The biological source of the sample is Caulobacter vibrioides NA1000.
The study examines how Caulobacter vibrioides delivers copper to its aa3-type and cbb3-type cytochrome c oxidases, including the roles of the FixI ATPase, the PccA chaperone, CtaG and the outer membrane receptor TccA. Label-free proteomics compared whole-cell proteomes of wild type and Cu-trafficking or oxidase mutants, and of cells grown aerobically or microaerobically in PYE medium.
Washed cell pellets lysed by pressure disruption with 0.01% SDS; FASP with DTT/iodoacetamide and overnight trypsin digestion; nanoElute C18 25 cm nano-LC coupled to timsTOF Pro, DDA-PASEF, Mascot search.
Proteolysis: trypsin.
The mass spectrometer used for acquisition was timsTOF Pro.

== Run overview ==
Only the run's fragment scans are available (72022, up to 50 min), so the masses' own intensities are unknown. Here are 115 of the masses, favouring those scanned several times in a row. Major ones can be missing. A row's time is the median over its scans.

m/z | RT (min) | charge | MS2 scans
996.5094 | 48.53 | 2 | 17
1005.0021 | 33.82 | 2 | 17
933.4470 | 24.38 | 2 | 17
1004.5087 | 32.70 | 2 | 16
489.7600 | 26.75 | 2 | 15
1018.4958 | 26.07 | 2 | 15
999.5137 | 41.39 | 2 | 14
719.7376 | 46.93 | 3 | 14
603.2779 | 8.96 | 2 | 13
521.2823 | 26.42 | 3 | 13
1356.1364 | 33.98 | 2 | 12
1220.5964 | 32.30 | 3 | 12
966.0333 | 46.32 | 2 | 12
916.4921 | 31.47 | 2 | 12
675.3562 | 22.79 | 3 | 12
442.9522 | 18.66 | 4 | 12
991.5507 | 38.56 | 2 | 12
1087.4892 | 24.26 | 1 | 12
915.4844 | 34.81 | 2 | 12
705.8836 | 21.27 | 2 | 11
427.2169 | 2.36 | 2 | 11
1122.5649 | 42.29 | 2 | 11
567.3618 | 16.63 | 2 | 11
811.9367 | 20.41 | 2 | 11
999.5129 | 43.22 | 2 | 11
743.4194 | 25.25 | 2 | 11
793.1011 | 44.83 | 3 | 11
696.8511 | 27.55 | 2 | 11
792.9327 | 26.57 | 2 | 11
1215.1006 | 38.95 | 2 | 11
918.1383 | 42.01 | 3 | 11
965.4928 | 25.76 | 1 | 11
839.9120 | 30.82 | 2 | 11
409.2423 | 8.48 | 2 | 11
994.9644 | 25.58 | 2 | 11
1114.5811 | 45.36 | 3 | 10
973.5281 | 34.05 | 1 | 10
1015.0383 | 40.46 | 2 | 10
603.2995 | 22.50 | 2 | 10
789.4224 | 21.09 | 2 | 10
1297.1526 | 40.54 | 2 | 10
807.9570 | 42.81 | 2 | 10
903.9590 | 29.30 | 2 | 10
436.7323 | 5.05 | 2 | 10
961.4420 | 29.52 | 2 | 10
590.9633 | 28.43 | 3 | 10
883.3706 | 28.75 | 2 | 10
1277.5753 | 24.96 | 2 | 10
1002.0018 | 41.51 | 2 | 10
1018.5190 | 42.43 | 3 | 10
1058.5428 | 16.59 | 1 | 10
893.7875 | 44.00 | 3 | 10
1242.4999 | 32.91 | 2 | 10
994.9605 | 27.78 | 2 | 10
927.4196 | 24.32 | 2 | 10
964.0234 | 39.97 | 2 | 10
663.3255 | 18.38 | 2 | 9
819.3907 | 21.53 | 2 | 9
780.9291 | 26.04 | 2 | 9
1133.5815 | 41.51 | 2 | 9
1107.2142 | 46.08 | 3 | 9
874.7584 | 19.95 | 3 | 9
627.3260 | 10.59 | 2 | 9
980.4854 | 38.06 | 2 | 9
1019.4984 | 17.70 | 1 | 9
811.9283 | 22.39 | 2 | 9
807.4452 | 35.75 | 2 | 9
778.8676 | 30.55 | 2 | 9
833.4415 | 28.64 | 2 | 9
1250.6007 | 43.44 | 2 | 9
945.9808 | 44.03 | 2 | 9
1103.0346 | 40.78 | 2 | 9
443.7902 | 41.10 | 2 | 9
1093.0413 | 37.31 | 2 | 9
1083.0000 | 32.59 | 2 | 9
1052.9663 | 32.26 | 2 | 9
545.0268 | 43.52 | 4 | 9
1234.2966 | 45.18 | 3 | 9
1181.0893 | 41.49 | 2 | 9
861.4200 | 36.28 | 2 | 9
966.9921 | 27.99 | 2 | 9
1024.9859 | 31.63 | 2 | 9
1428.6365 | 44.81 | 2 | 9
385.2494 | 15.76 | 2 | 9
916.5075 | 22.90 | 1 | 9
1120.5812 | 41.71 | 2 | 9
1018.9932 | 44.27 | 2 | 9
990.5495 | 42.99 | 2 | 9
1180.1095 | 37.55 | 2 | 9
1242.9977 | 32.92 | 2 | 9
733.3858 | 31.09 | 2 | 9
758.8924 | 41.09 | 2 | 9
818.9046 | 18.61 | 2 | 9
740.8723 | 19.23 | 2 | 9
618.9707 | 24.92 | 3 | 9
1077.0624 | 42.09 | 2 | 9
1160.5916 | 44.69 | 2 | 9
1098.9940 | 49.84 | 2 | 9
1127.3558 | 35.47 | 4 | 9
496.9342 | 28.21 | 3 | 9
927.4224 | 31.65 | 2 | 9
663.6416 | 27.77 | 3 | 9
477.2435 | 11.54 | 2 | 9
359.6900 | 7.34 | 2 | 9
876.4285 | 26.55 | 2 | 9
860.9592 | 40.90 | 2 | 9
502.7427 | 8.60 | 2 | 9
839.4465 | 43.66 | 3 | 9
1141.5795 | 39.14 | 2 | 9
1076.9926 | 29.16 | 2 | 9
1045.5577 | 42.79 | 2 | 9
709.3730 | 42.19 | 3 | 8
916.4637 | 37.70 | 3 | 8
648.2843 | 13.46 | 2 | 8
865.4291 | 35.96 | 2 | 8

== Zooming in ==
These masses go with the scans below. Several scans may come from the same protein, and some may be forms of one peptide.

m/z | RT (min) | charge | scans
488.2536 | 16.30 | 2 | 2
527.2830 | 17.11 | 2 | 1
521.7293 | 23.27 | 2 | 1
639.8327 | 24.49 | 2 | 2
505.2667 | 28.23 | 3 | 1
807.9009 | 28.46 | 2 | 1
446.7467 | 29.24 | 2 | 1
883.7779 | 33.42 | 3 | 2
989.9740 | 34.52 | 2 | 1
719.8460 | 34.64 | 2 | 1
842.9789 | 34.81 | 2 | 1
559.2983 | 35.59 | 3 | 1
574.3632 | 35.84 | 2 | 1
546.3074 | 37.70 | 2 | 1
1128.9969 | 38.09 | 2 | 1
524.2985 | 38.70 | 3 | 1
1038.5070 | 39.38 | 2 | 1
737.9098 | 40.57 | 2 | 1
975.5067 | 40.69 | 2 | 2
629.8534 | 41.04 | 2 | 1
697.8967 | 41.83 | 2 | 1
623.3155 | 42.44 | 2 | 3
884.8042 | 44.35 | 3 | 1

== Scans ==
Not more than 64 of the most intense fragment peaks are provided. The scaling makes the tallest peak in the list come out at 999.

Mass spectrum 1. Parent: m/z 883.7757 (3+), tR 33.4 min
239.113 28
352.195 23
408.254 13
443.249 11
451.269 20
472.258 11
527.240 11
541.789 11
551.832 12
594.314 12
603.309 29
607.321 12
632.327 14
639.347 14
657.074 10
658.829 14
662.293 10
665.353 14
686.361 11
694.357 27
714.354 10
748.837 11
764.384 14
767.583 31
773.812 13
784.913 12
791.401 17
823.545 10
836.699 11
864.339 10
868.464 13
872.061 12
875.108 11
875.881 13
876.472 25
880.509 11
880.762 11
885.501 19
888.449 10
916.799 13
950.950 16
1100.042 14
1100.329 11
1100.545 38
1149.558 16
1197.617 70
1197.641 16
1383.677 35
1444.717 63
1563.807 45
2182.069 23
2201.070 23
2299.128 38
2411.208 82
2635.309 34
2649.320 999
Peaks accounted for: y8 = 876.47, y11²⁺ = 603.31, y21²⁺ = 1100.04, y22²⁺ = 1149.56, y23 = 2411.21, b2 = 239.11, b3 = 352.20, b4 = 451.27, b8 = 885.50, b8²⁺ = 443.25, b12²⁺ = 658.83, b13²⁺ = 694.36, b14 = 1444.72, y11-H2O²⁺ = 594.31, y21-NH3 = 2182.07, b10-H2O²⁺ = 541.79, b11-H2O = 1197.62, b14-NH3²⁺ = 714.35, precursor = 2649.32
Putative IDs:
- THIVPISHSQDTAGPMTLTVEDTAK (good, 90%)
Protein: Enantioselective peptide amidase (CCNA_02558, A0A0H3C9E2)

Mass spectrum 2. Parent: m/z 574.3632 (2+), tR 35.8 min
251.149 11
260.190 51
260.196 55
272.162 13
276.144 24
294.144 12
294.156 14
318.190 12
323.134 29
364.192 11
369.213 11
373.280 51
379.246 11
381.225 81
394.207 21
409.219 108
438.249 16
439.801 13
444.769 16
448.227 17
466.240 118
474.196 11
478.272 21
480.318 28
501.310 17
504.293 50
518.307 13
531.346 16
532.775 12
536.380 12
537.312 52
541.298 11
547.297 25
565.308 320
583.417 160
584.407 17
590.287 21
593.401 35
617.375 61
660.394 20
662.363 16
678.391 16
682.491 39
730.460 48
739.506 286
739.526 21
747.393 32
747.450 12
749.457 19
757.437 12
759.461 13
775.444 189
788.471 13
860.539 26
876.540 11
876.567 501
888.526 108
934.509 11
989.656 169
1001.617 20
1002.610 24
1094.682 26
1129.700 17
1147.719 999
Peaks accounted for: y2 = 260.20, y3 = 373.28, y5 = 583.42, y6 = 682.49, y7 = 739.51, y8 = 876.57, y9 = 989.66, b3 = 272.16, b4 = 409.22, b5 = 466.24, b6 = 565.31, b7 = 662.36, b8 = 775.44, b9 = 888.53, b9²⁺ = 444.77, b10 = 1001.62, b10²⁺ = 501.31, b5-H2O = 448.23, b6-H2O = 547.30, b8-H2O = 757.44, a4 = 381.23, a5 = 438.25, a6 = 537.31, a8 = 747.45, a9 = 860.54, precursor = 1147.72, LH internal = 251.15, HGV internal = 294.16
Putative IDs:
- SALHGVPILLK (firm, 99%)
Protein: Enantioselective peptide amidase (CCNA_02558, A0A0H3C9E2)

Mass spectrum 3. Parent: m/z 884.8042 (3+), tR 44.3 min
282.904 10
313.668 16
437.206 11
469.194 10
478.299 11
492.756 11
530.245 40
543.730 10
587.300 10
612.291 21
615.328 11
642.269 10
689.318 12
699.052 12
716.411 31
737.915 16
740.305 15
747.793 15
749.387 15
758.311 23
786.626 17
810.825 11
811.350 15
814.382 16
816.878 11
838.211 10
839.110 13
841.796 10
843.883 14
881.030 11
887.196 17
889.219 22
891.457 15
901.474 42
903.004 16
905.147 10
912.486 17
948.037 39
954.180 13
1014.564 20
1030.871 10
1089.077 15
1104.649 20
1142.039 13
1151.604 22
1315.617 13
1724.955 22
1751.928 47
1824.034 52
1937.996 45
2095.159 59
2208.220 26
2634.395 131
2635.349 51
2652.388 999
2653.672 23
Peaks accounted for: y9 = 901.47, y10 = 1014.56, y11 = 1151.60, y14²⁺ = 737.92, y16 = 1724.96, y17 = 1824.03, y18²⁺ = 948.04, y20 = 2095.16, y21 = 2208.22, b7 = 758.31, b16 = 1751.93, b18 = 1938.00, b7-H2O = 740.31, b8-H2O = 811.35, precursor = 2652.39
Putative IDs:
- EADEIEAAVHIPLLHIADPTGEAIK (good, 90%)
Protein: Aspartate racemase (CCNA_03387, A0A0H3CBG5)

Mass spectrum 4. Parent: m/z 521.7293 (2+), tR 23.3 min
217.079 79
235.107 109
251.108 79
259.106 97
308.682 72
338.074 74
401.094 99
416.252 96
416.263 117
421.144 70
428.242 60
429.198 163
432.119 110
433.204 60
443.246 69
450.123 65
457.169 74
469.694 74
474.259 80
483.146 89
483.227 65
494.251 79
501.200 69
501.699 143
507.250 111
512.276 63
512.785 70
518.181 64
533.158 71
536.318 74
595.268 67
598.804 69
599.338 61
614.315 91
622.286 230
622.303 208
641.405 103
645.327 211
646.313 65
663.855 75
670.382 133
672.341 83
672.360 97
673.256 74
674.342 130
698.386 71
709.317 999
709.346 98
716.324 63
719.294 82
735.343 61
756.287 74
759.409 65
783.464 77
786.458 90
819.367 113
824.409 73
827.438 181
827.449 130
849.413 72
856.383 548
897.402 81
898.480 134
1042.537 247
Peaks accounted for: y4 = 507.25, y5 = 622.29, y6 = 709.32, y7 = 856.38, b5-H2O = 518.18
Putative IDs:
- ADFSDC[Carbamidomethyl]SLK (firm, 99%)
Protein: Pentapeptide repeat protein (CCNA_02342, A0A0H3CBU5)

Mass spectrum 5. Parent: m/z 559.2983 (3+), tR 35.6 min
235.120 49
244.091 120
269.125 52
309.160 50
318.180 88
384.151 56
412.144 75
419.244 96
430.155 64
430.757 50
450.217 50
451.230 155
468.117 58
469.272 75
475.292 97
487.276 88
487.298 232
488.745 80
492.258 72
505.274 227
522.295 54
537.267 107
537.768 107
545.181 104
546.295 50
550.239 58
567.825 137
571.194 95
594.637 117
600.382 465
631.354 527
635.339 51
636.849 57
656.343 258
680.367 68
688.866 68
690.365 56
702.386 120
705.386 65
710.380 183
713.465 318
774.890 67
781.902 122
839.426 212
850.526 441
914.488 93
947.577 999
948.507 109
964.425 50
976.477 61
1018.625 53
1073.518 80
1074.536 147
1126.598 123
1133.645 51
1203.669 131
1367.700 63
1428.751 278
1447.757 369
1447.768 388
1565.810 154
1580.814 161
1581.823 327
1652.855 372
Peaks accounted for: y4 = 487.30, y5 = 600.38, y6 = 713.47, y7 = 850.53, y8 = 947.58, y10 = 1133.65, y12²⁺ = 631.35, y13²⁺ = 688.87, y14 = 1447.77, y15²⁺ = 781.90, ADG internal = 244.09
Putative IDs:
- LDADGADAPHLIQLAR (firm, 99%)
Protein: precorrin-2 dehydrogenase (CCNA_00024, A0A0H3C2J6)
Another precursor seems to contribute: GVIALEAHIEKPHESTIFSR/4 at m/z 559.30, with y6 = 710.38, y7 = 839.43, y8 = 976.48, y13 = 1580.81

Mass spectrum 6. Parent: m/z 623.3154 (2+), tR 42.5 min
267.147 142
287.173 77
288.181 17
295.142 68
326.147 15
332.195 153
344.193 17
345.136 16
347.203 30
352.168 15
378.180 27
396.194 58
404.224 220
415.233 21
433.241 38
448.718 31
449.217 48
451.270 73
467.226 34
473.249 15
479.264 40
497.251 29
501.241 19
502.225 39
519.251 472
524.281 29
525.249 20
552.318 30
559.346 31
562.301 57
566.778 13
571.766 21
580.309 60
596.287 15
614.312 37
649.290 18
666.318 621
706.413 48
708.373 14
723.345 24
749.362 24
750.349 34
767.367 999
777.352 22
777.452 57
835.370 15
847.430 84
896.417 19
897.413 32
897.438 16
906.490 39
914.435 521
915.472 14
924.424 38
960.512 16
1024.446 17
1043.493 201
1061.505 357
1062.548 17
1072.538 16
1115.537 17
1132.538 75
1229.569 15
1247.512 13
Peaks accounted for: no assignments
Putative IDs: no confident match
Seems to contain ions of: VVSHTPPELEAFDALIK/3 at m/z 622.67, with b5 = 524.28, y5 = 559.35, y6 = 706.41, y7 = 777.45, b8 = 847.43, y8 = 906.49, b9 = 960.51

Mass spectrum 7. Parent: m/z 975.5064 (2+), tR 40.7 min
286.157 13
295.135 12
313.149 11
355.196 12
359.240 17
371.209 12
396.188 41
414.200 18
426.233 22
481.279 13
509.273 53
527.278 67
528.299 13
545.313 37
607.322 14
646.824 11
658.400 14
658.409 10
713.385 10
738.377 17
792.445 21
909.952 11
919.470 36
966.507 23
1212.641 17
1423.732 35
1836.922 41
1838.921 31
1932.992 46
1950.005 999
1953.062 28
Peaks accounted for: y3 = 359.24, y4 = 545.31, y5 = 658.40, y10 = 1212.64, y12 = 1423.73, y17 = 1836.92, b4 = 355.20, b5 = 426.23, b6 = 527.28, b8 = 738.38, y4-NH3 = 528.30, y17-H2O²⁺ = 909.95, b6-H2O = 509.27, precursor-H2O²⁺ = 966.51, precursor = 1950.01, TPN internal = 313.15, ALW internal = 371.21, PGSAT internal = 414.20
Putative IDs:
- LPGSATPNPEEQALWALR (good, 90%)
Protein: Glycosyl hydrolase (CCNA_02102, A0A0H3C8Z0)

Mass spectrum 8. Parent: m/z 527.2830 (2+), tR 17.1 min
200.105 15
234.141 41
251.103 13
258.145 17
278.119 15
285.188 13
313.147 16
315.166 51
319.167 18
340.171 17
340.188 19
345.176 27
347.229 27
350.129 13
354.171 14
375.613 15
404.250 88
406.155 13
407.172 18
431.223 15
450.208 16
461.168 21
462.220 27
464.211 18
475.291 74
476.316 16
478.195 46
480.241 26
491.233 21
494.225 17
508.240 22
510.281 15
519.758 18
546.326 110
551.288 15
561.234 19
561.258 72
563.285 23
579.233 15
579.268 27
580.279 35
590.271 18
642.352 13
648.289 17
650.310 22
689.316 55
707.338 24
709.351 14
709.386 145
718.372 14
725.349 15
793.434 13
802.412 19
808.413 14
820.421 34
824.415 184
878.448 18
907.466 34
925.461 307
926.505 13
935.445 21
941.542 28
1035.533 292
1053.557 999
Peaks accounted for: y2 = 234.14, y3 = 347.23, y4 = 404.25, y5 = 475.29, y6 = 546.33, y7 = 709.39, y8 = 824.42, y9 = 925.46, b3 = 345.18, b4 = 508.24, b5 = 579.27, b6 = 650.31, b7 = 707.34, b7²⁺ = 354.17, b8 = 820.42, b5-H2O = 561.26, b7-H2O = 689.32, b8-H2O = 802.41, precursor = 1053.56, GLS internal = 258.15
Putative IDs:
- KTDYAAGLSK (firm, 99%)
Protein: Enantioselective peptide amidase (CCNA_02558, A0A0H3C9E2)

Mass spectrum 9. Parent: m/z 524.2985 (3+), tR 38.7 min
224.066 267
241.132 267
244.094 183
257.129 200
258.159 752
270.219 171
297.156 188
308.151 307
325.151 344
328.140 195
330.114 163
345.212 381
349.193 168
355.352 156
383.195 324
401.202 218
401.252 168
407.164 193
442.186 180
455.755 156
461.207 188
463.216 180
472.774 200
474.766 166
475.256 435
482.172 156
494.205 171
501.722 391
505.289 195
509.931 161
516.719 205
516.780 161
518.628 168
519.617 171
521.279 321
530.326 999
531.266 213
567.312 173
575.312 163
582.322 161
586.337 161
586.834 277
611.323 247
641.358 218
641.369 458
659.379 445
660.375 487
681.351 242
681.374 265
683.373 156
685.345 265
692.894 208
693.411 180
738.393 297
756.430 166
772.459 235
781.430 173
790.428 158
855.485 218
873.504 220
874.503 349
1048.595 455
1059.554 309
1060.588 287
Peaks accounted for: y3 = 345.21, y5 = 530.33, y6 = 659.38, y7 = 772.46, y8 = 873.50, y9²⁺ = 472.77, y10 = 1059.55, y11²⁺ = 586.83, y13²⁺ = 692.89, y6-H2O = 641.36, y8-H2O = 855.49, y10-H2O²⁺ = 521.28, b7-H2O = 781.43, a2 = 258.16, precursor-NH3³⁺ = 518.63, LDAT internal = 401.20
Putative IDs:
- WVLLDATLEGKPTK (firm, 99%)
Protein: Aspartyl protease (CCNA_03098, A0A0H3CDY0)

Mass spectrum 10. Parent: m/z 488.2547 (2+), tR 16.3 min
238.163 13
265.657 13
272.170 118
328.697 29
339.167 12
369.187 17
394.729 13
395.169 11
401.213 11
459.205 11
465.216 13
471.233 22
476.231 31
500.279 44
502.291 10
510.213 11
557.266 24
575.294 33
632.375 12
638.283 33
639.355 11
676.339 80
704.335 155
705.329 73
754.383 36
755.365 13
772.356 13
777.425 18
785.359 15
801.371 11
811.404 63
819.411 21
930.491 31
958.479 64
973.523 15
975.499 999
Peaks accounted for: y2 = 272.17, y3 = 401.21, y4 = 500.28, y5²⁺ = 328.70, b4 = 476.23, b5 = 575.29, b6 = 704.34, y5-NH3 = 639.36, y6-NH3 = 754.38, y7-NH3 = 811.40, b4-NH3 = 459.21, a6 = 676.34, precursor = 975.50
Putative IDs:
- FGDRVEPR (firm, 99%)
Protein: Aspartyl protease (CCNA_03098, A0A0H3CDY0)

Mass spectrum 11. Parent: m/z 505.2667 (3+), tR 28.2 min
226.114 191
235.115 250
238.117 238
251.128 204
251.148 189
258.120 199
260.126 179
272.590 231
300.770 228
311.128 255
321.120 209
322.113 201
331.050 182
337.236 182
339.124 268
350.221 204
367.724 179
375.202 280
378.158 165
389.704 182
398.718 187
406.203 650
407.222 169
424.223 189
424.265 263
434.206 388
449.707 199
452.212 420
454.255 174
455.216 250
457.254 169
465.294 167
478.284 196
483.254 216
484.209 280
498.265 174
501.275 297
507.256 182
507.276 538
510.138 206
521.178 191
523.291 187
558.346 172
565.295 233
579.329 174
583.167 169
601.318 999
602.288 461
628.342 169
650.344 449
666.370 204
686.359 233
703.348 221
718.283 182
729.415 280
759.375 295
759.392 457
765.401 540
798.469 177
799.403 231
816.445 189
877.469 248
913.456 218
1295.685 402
Peaks accounted for: y4 = 501.28, y4²⁺ = 251.15, y6 = 703.35, y11²⁺ = 601.32
Putative IDs:
- SQPNALTVMAWAPK (speculative, 35%)
- VKTKDEFTTLM[Oxidation]GK (speculative, 10%)
The evidence is split between these peptides.
Protein: Fructose-1,6-bisphosphatase (glpX, A0A0H3C840), if the peptide is right

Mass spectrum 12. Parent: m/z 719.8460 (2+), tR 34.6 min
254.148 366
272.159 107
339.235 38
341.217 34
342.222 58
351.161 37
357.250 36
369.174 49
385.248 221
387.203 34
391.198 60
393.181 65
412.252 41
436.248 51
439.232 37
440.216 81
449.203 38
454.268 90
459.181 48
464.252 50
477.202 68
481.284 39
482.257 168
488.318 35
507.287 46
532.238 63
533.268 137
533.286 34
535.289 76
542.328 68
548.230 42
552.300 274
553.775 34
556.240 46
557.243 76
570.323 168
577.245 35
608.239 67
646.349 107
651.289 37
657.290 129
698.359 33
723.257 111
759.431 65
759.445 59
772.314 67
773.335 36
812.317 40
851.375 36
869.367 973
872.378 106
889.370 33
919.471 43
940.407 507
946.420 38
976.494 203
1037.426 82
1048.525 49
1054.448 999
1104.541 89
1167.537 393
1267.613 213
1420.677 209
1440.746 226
Peaks accounted for: y3 = 393.18, y4 = 556.24, y5 = 657.29, y6 = 772.31, y7 = 869.37, y8 = 940.41, y9 = 1054.45, y10 = 1167.54, b3 = 272.16, b4 = 385.25, b6 = 570.32, y9-NH3 = 1037.43, b3-H2O = 254.15, b5-H2O = 481.28, b5-NH3 = 482.26, a4 = 357.25, a6 = 542.33, LLN internal = 341.22, LLNA internal = 412.25, PDTYM internal = 608.24
Putative IDs:
- GTLLNAPDTYMDK (firm, 99%)
Protein: Fructose-1,6-bisphosphatase (glpX, A0A0H3C840)

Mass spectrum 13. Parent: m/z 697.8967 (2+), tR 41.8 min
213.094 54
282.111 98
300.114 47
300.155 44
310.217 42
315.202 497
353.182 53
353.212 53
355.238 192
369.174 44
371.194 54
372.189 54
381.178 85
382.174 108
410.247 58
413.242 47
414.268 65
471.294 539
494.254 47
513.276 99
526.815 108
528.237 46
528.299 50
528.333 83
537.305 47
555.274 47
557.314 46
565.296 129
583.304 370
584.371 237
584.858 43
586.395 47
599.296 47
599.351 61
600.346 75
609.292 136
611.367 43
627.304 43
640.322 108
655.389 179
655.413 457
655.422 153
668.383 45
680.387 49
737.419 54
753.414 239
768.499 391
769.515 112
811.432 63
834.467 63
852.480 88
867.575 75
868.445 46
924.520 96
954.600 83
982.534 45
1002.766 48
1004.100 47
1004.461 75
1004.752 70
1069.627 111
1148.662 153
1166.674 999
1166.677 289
Peaks accounted for: y3 = 315.20, y4 = 414.27, y5 = 471.29, y6 = 584.37, y7 = 655.41, y8 = 768.50, y9 = 867.58, y10 = 954.60, y11 = 1069.63, y12 = 1166.68, b5 = 528.24, b6 = 627.30, b8 = 811.43, b9 = 924.52, y12-H2O = 1148.66, b6-H2O = 609.29
Putative IDs:
- DLPDSVLAIGVPAK (firm, 99%)
Protein: UDP-perosamine 4-acetyl transferase PerB (perB, A0A0H3C781)

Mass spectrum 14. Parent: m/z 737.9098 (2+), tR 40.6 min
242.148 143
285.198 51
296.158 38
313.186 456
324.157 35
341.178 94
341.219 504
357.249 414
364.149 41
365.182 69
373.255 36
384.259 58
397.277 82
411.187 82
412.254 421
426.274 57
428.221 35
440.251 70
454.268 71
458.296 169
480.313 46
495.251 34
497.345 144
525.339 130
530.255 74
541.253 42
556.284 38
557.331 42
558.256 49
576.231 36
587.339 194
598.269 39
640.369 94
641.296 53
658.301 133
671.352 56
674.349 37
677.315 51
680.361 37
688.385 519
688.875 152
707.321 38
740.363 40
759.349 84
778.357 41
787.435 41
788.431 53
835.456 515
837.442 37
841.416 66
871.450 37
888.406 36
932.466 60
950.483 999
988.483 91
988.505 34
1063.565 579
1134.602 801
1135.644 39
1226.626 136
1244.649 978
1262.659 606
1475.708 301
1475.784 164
Peaks accounted for: y3 = 357.25, y4 = 458.30, y5 = 587.34, y6 = 688.39, y7 = 835.46, y8 = 950.48, y9 = 1063.57, y10 = 1134.60, y11 = 1262.66, b3 = 341.22, b4 = 412.25, b5 = 525.34, b6 = 640.37, b7 = 787.44, y8-H2O = 932.47, y11-H2O = 1244.65, b8-NH3 = 871.45, a4 = 384.26, a5 = 497.35, LQ internal = 242.15, LQA internal = 313.19, DFT internal = 364.15, LQAL internal = 426.27
Putative IDs:
- VLQALDFTETPLK (fair, 80%)
- VLQAIDFTETPLK (speculative, 20%)
These differ only by I and L, which have the same mass.
Protein: Glycosyl hydrolase (CCNA_02102, A0A0H3C8Z0)

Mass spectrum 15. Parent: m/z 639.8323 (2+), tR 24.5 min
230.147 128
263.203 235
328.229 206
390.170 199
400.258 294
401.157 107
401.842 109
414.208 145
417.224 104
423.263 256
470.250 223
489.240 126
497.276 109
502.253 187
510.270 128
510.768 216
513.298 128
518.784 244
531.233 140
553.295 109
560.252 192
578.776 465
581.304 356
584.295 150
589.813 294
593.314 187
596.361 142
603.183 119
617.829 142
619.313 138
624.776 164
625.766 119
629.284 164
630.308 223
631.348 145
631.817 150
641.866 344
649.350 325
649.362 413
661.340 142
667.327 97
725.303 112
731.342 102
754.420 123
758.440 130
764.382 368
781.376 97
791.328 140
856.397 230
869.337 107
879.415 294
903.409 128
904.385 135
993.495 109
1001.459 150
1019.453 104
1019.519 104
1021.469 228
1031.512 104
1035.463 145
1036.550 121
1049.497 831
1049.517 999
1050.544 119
Peaks accounted for: y3 = 423.26, y5 = 649.35, y6 = 764.38, y7 = 879.42, y9 = 1049.52, b2 = 230.15, b4 = 400.26, b6 = 630.31, b8 = 856.40, b9 = 1019.45, y5-H2O = 631.35, y9-H2O = 1031.51, b5-H2O = 497.28, b9-H2O = 1001.46
Putative IDs:
- TKGLDDPEYLK (firm, 99%)
Protein: Enantioselective peptide amidase (CCNA_02558, A0A0H3C9E2)

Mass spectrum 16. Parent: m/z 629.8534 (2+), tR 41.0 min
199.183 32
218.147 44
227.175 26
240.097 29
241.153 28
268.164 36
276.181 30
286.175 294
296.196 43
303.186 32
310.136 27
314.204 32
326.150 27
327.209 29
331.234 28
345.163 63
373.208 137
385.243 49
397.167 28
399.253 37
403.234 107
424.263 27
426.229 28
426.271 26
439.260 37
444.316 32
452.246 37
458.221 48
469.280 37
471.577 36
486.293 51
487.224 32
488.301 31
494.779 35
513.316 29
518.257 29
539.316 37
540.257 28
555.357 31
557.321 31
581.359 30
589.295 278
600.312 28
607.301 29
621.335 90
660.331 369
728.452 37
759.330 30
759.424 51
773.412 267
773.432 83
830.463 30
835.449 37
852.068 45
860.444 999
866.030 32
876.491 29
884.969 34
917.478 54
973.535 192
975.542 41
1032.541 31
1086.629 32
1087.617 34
Peaks accounted for: y3 = 403.23, y4 = 518.26, y5 = 589.30, y6 = 660.33, y7 = 773.41, y8 = 860.44, y9 = 973.54, y10 = 1086.63, b3 = 286.18, b4 = 399.25, b5 = 486.29, b3-H2O = 268.16, b6-H2O = 581.36, precursor-NH3²⁺ = 621.34, LI internal = 227.18, ALIS internal = 385.24
Putative IDs:
- TALISLAADLDR (firm, 99%)
Protein: Ribonuclease P protein component (rnpA, B8H1E9)

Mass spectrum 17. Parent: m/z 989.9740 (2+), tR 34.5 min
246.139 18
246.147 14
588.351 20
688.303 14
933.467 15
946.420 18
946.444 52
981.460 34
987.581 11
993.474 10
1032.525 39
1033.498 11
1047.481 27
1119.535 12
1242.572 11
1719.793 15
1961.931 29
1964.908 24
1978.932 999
Peaks accounted for: y8 = 946.44, y9 = 1047.48, b9 = 1033.50, precursor-NH3²⁺ = 981.46, precursor = 1978.93
Putative IDs:
- LFYSNLGHTPSTWNDAR (tentative, 60%)
Protein: Glycosyl hydrolase (CCNA_02102, A0A0H3C8Z0), if the peptide is right

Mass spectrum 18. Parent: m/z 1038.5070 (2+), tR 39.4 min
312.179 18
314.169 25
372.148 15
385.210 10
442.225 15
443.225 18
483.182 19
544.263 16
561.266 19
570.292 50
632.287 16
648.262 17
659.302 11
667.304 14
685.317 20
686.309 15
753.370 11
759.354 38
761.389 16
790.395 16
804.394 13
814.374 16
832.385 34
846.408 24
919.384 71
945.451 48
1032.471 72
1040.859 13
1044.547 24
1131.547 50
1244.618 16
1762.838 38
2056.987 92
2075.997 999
Peaks accounted for: y2 = 312.18, y3 = 443.23, y4 = 544.26, y6 = 759.35, y7 = 919.38, y8 = 1032.47, y9 = 1131.55, y10 = 1244.62, y15²⁺ = 846.41, y16 = 1762.84, b3 = 314.17, b4 = 385.21, b5 = 442.23, b7 = 570.29, b8 = 685.32, b9 = 832.39, b10 = 945.45, b11 = 1044.55, b8-H2O = 667.30, b9-H2O = 814.37, a9 = 804.39, precursor = 2076.00
Putative IDs:
- ALEAGGADFLVLC[Carbamidomethyl]TNTMHR (firm, 99%)
Protein: Aspartate racemase (CCNA_03387, A0A0H3CBG5)

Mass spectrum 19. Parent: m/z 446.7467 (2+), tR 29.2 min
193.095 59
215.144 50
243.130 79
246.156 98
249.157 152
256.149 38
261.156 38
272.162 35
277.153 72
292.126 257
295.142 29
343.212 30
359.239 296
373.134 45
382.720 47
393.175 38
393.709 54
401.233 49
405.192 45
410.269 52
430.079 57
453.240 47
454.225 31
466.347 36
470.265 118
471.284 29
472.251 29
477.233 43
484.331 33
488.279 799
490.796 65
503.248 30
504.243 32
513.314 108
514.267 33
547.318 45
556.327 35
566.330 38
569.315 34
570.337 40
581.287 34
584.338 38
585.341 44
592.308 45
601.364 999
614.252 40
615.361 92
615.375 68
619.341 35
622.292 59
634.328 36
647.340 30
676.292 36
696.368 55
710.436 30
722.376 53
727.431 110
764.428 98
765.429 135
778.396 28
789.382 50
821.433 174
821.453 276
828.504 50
Peaks accounted for: y2 = 246.16, y3 = 359.24, y4 = 488.28, y5 = 601.36, y6 = 764.43, y6²⁺ = 382.72, y7 = 821.45, b3 = 292.13, b6 = 647.34, y4-H2O = 470.27, y5-NH3 = 584.34, a6 = 619.34, YL-CO internal = 249.16, YL internal = 277.15
Putative IDs:
- AGYLEIAR (firm, 99%)
Protein: Thymidylate kinase (tmk, Q9RQJ9)

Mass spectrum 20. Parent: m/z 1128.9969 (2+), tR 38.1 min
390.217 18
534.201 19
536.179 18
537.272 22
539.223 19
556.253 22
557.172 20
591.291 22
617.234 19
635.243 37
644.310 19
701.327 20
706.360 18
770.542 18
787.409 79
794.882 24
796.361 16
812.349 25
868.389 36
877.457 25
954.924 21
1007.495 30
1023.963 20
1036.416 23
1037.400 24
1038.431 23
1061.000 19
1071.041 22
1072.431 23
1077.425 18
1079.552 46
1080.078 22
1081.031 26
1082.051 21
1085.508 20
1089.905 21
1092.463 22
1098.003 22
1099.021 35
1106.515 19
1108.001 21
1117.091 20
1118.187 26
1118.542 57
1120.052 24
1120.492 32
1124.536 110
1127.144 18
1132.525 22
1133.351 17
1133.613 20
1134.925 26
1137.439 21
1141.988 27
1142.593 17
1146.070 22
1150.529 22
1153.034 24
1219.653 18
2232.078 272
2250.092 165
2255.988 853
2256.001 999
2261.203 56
Peaks accounted for: y3 = 390.22, y5 = 591.29, y7 = 787.41, b4 = 534.20, b5 = 635.24, b9 = 1036.42, y10-H2O = 1132.53, b5-H2O = 617.23, precursor-NH3²⁺ = 1120.49
Putative IDs:
- WSEMTTGQDAESFPVNSWGK (good, 90%)
Protein: Aspartyl protease (CCNA_03098, A0A0H3CDY0)

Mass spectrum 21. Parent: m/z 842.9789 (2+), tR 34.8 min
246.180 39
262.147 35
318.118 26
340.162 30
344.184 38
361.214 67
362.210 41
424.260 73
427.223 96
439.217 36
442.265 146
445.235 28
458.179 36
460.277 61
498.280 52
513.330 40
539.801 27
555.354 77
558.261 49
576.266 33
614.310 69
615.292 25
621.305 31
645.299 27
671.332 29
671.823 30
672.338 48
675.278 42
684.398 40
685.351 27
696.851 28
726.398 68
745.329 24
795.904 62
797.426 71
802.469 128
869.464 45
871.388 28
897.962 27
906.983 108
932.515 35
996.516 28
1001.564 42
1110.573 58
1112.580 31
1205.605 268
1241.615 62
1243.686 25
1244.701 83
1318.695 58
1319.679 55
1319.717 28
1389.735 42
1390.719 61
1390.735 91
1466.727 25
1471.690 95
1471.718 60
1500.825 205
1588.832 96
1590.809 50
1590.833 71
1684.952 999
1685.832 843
Peaks accounted for: y2 = 246.18, y3 = 361.21, y4 = 460.28, y8 = 802.47, y10 = 1001.56, y12 = 1243.69, y14 = 1500.83, b4 = 442.27, b5 = 555.35, b6 = 684.40, b11 = 1112.58, y3-NH3 = 344.18, b4-H2O = 424.26, precursor = 1684.95
Putative IDs:
- ALKELEAQGATLVDVK (firm, 99%)
Protein: Enantioselective peptide amidase (CCNA_02558, A0A0H3C9E2)

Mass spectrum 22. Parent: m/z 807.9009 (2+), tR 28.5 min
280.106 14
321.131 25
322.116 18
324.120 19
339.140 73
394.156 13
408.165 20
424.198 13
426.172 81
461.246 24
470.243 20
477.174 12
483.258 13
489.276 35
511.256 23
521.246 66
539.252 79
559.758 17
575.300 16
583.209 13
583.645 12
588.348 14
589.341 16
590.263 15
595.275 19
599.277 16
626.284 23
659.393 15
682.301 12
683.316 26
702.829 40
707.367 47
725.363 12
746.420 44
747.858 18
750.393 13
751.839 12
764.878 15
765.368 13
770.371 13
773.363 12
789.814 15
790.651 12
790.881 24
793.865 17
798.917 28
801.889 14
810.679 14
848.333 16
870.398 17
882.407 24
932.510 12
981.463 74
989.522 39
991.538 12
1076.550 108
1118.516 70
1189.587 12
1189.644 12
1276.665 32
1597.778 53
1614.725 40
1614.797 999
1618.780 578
Peaks accounted for: y5 = 489.28, y6 = 588.35, y7 = 659.39, y8 = 746.42, y9 = 932.51, y10 = 989.52, y11 = 1076.55, y12 = 1189.64, y13 = 1276.67, y14²⁺ = 707.37, b3 = 339.14, b4 = 426.17, b5 = 539.25, b6 = 626.28, b7 = 683.32, b3-H2O = 321.13, b3-NH3 = 322.12, b4-H2O = 408.17, b5-H2O = 521.25, precursor = 1614.80
Putative IDs:
- SNHSISGWSAVGGTVR (firm, 99%)
Protein: Enantioselective peptide amidase (CCNA_02558, A0A0H3C9E2)

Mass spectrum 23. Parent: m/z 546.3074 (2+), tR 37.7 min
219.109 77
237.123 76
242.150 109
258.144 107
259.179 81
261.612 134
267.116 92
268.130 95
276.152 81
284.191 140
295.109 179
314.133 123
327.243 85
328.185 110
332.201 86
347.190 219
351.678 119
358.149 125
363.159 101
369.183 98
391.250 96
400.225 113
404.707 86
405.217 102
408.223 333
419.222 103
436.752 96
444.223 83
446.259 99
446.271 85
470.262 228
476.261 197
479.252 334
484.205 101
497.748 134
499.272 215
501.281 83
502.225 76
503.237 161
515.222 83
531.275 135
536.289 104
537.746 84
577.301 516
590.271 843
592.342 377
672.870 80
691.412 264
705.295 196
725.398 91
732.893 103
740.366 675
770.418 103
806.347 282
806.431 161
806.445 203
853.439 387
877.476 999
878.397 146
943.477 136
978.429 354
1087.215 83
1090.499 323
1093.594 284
Peaks accounted for: y3 = 408.22, y5 = 592.34, y6 = 691.41, y7 = 806.45, y8 = 877.48, DVI internal = 328.19
Putative IDs:
- TLADVIAFNK (firm, 99%)
Protein: Enantioselective peptide amidase (CCNA_02558, A0A0H3C9E2)

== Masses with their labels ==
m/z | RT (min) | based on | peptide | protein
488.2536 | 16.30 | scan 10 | FGDRVEPR | Aspartyl protease (A0A0H3CDY0)
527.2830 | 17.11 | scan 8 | KTDYAAGLSK | Enantioselective peptide amidase (A0A0H3C9E2)
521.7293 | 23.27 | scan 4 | ADFSDC[Carbamidomethyl]SLK | Pentapeptide repeat protein (A0A0H3CBU5)
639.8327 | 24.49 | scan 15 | TKGLDDPEYLK | Enantioselective peptide amidase (A0A0H3C9E2)
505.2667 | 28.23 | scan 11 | SQPNALTVMAWAPK (only a guess) | glpX, if the peptide is right
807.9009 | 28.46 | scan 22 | SNHSISGWSAVGGTVR | Enantioselective peptide amidase (A0A0H3C9E2)
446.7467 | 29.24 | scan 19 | AGYLEIAR | tmk
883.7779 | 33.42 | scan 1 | THIVPISHSQDTAGPMTLTVEDTAK | Enantioselective peptide amidase (A0A0H3C9E2)
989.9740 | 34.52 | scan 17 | LFYSNLGHTPSTWNDAR (uncertain) | Glycosyl hydrolase (A0A0H3C8Z0), if the peptide is right
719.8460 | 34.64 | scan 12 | GTLLNAPDTYMDK | glpX
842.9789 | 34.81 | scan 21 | ALKELEAQGATLVDVK | Enantioselective peptide amidase (A0A0H3C9E2)
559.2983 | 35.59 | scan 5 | LDADGADAPHLIQLAR | precorrin-2 dehydrogenase (A0A0H3C2J6)
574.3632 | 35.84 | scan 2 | SALHGVPILLK | Enantioselective peptide amidase (A0A0H3C9E2)
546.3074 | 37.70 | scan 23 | TLADVIAFNK | Enantioselective peptide amidase (A0A0H3C9E2)
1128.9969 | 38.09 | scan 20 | WSEMTTGQDAESFPVNSWGK | Aspartyl protease (A0A0H3CDY0)
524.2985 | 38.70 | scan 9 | WVLLDATLEGKPTK | Aspartyl protease (A0A0H3CDY0)
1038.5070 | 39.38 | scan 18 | ALEAGGADFLVLC[Carbamidomethyl]TNTMHR | Aspartate racemase (A0A0H3CBG5)
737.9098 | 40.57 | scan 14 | VLQALDFTETPLK (I or L uncertain) | Glycosyl hydrolase (A0A0H3C8Z0)
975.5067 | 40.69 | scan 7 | LPGSATPNPEEQALWALR | Glycosyl hydrolase (A0A0H3C8Z0)
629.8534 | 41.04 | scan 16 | TALISLAADLDR | rnpA
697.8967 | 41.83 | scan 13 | DLPDSVLAIGVPAK | perB
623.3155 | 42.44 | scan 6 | not assigned | -
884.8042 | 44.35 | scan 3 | EADEIEAAVHIPLLHIADPTGEAIK | Aspartate racemase (A0A0H3CBG5)

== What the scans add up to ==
- Scans 1, 2, 8, 15, 21, 22 and 23: 7 peptides of Enantioselective peptide amidase (CCNA_02558, A0A0H3C9E2). These scans cover residues 102-112, 166-181, 240-264, 286-295, 323-338, 377-386 and 406-416 of its 528 residues.
- Scans 3 and 18: 2 peptides of Aspartate racemase (CCNA_03387, A0A0H3CBG5). These scans cover residues 73-116 of its 237 residues.
- Scans 7 and 14: 2 peptides of Glycosyl hydrolase (CCNA_02102, A0A0H3C8Z0). These scans cover residues 198-210 and 260-277 of its 347 residues. Scan 17 may belong here too.
- Scans 9, 10 and 20: 3 peptides of Aspartyl protease (CCNA_03098, A0A0H3CDY0). These scans cover residues 49-56, 192-205 and 224-243 of its 316 residues.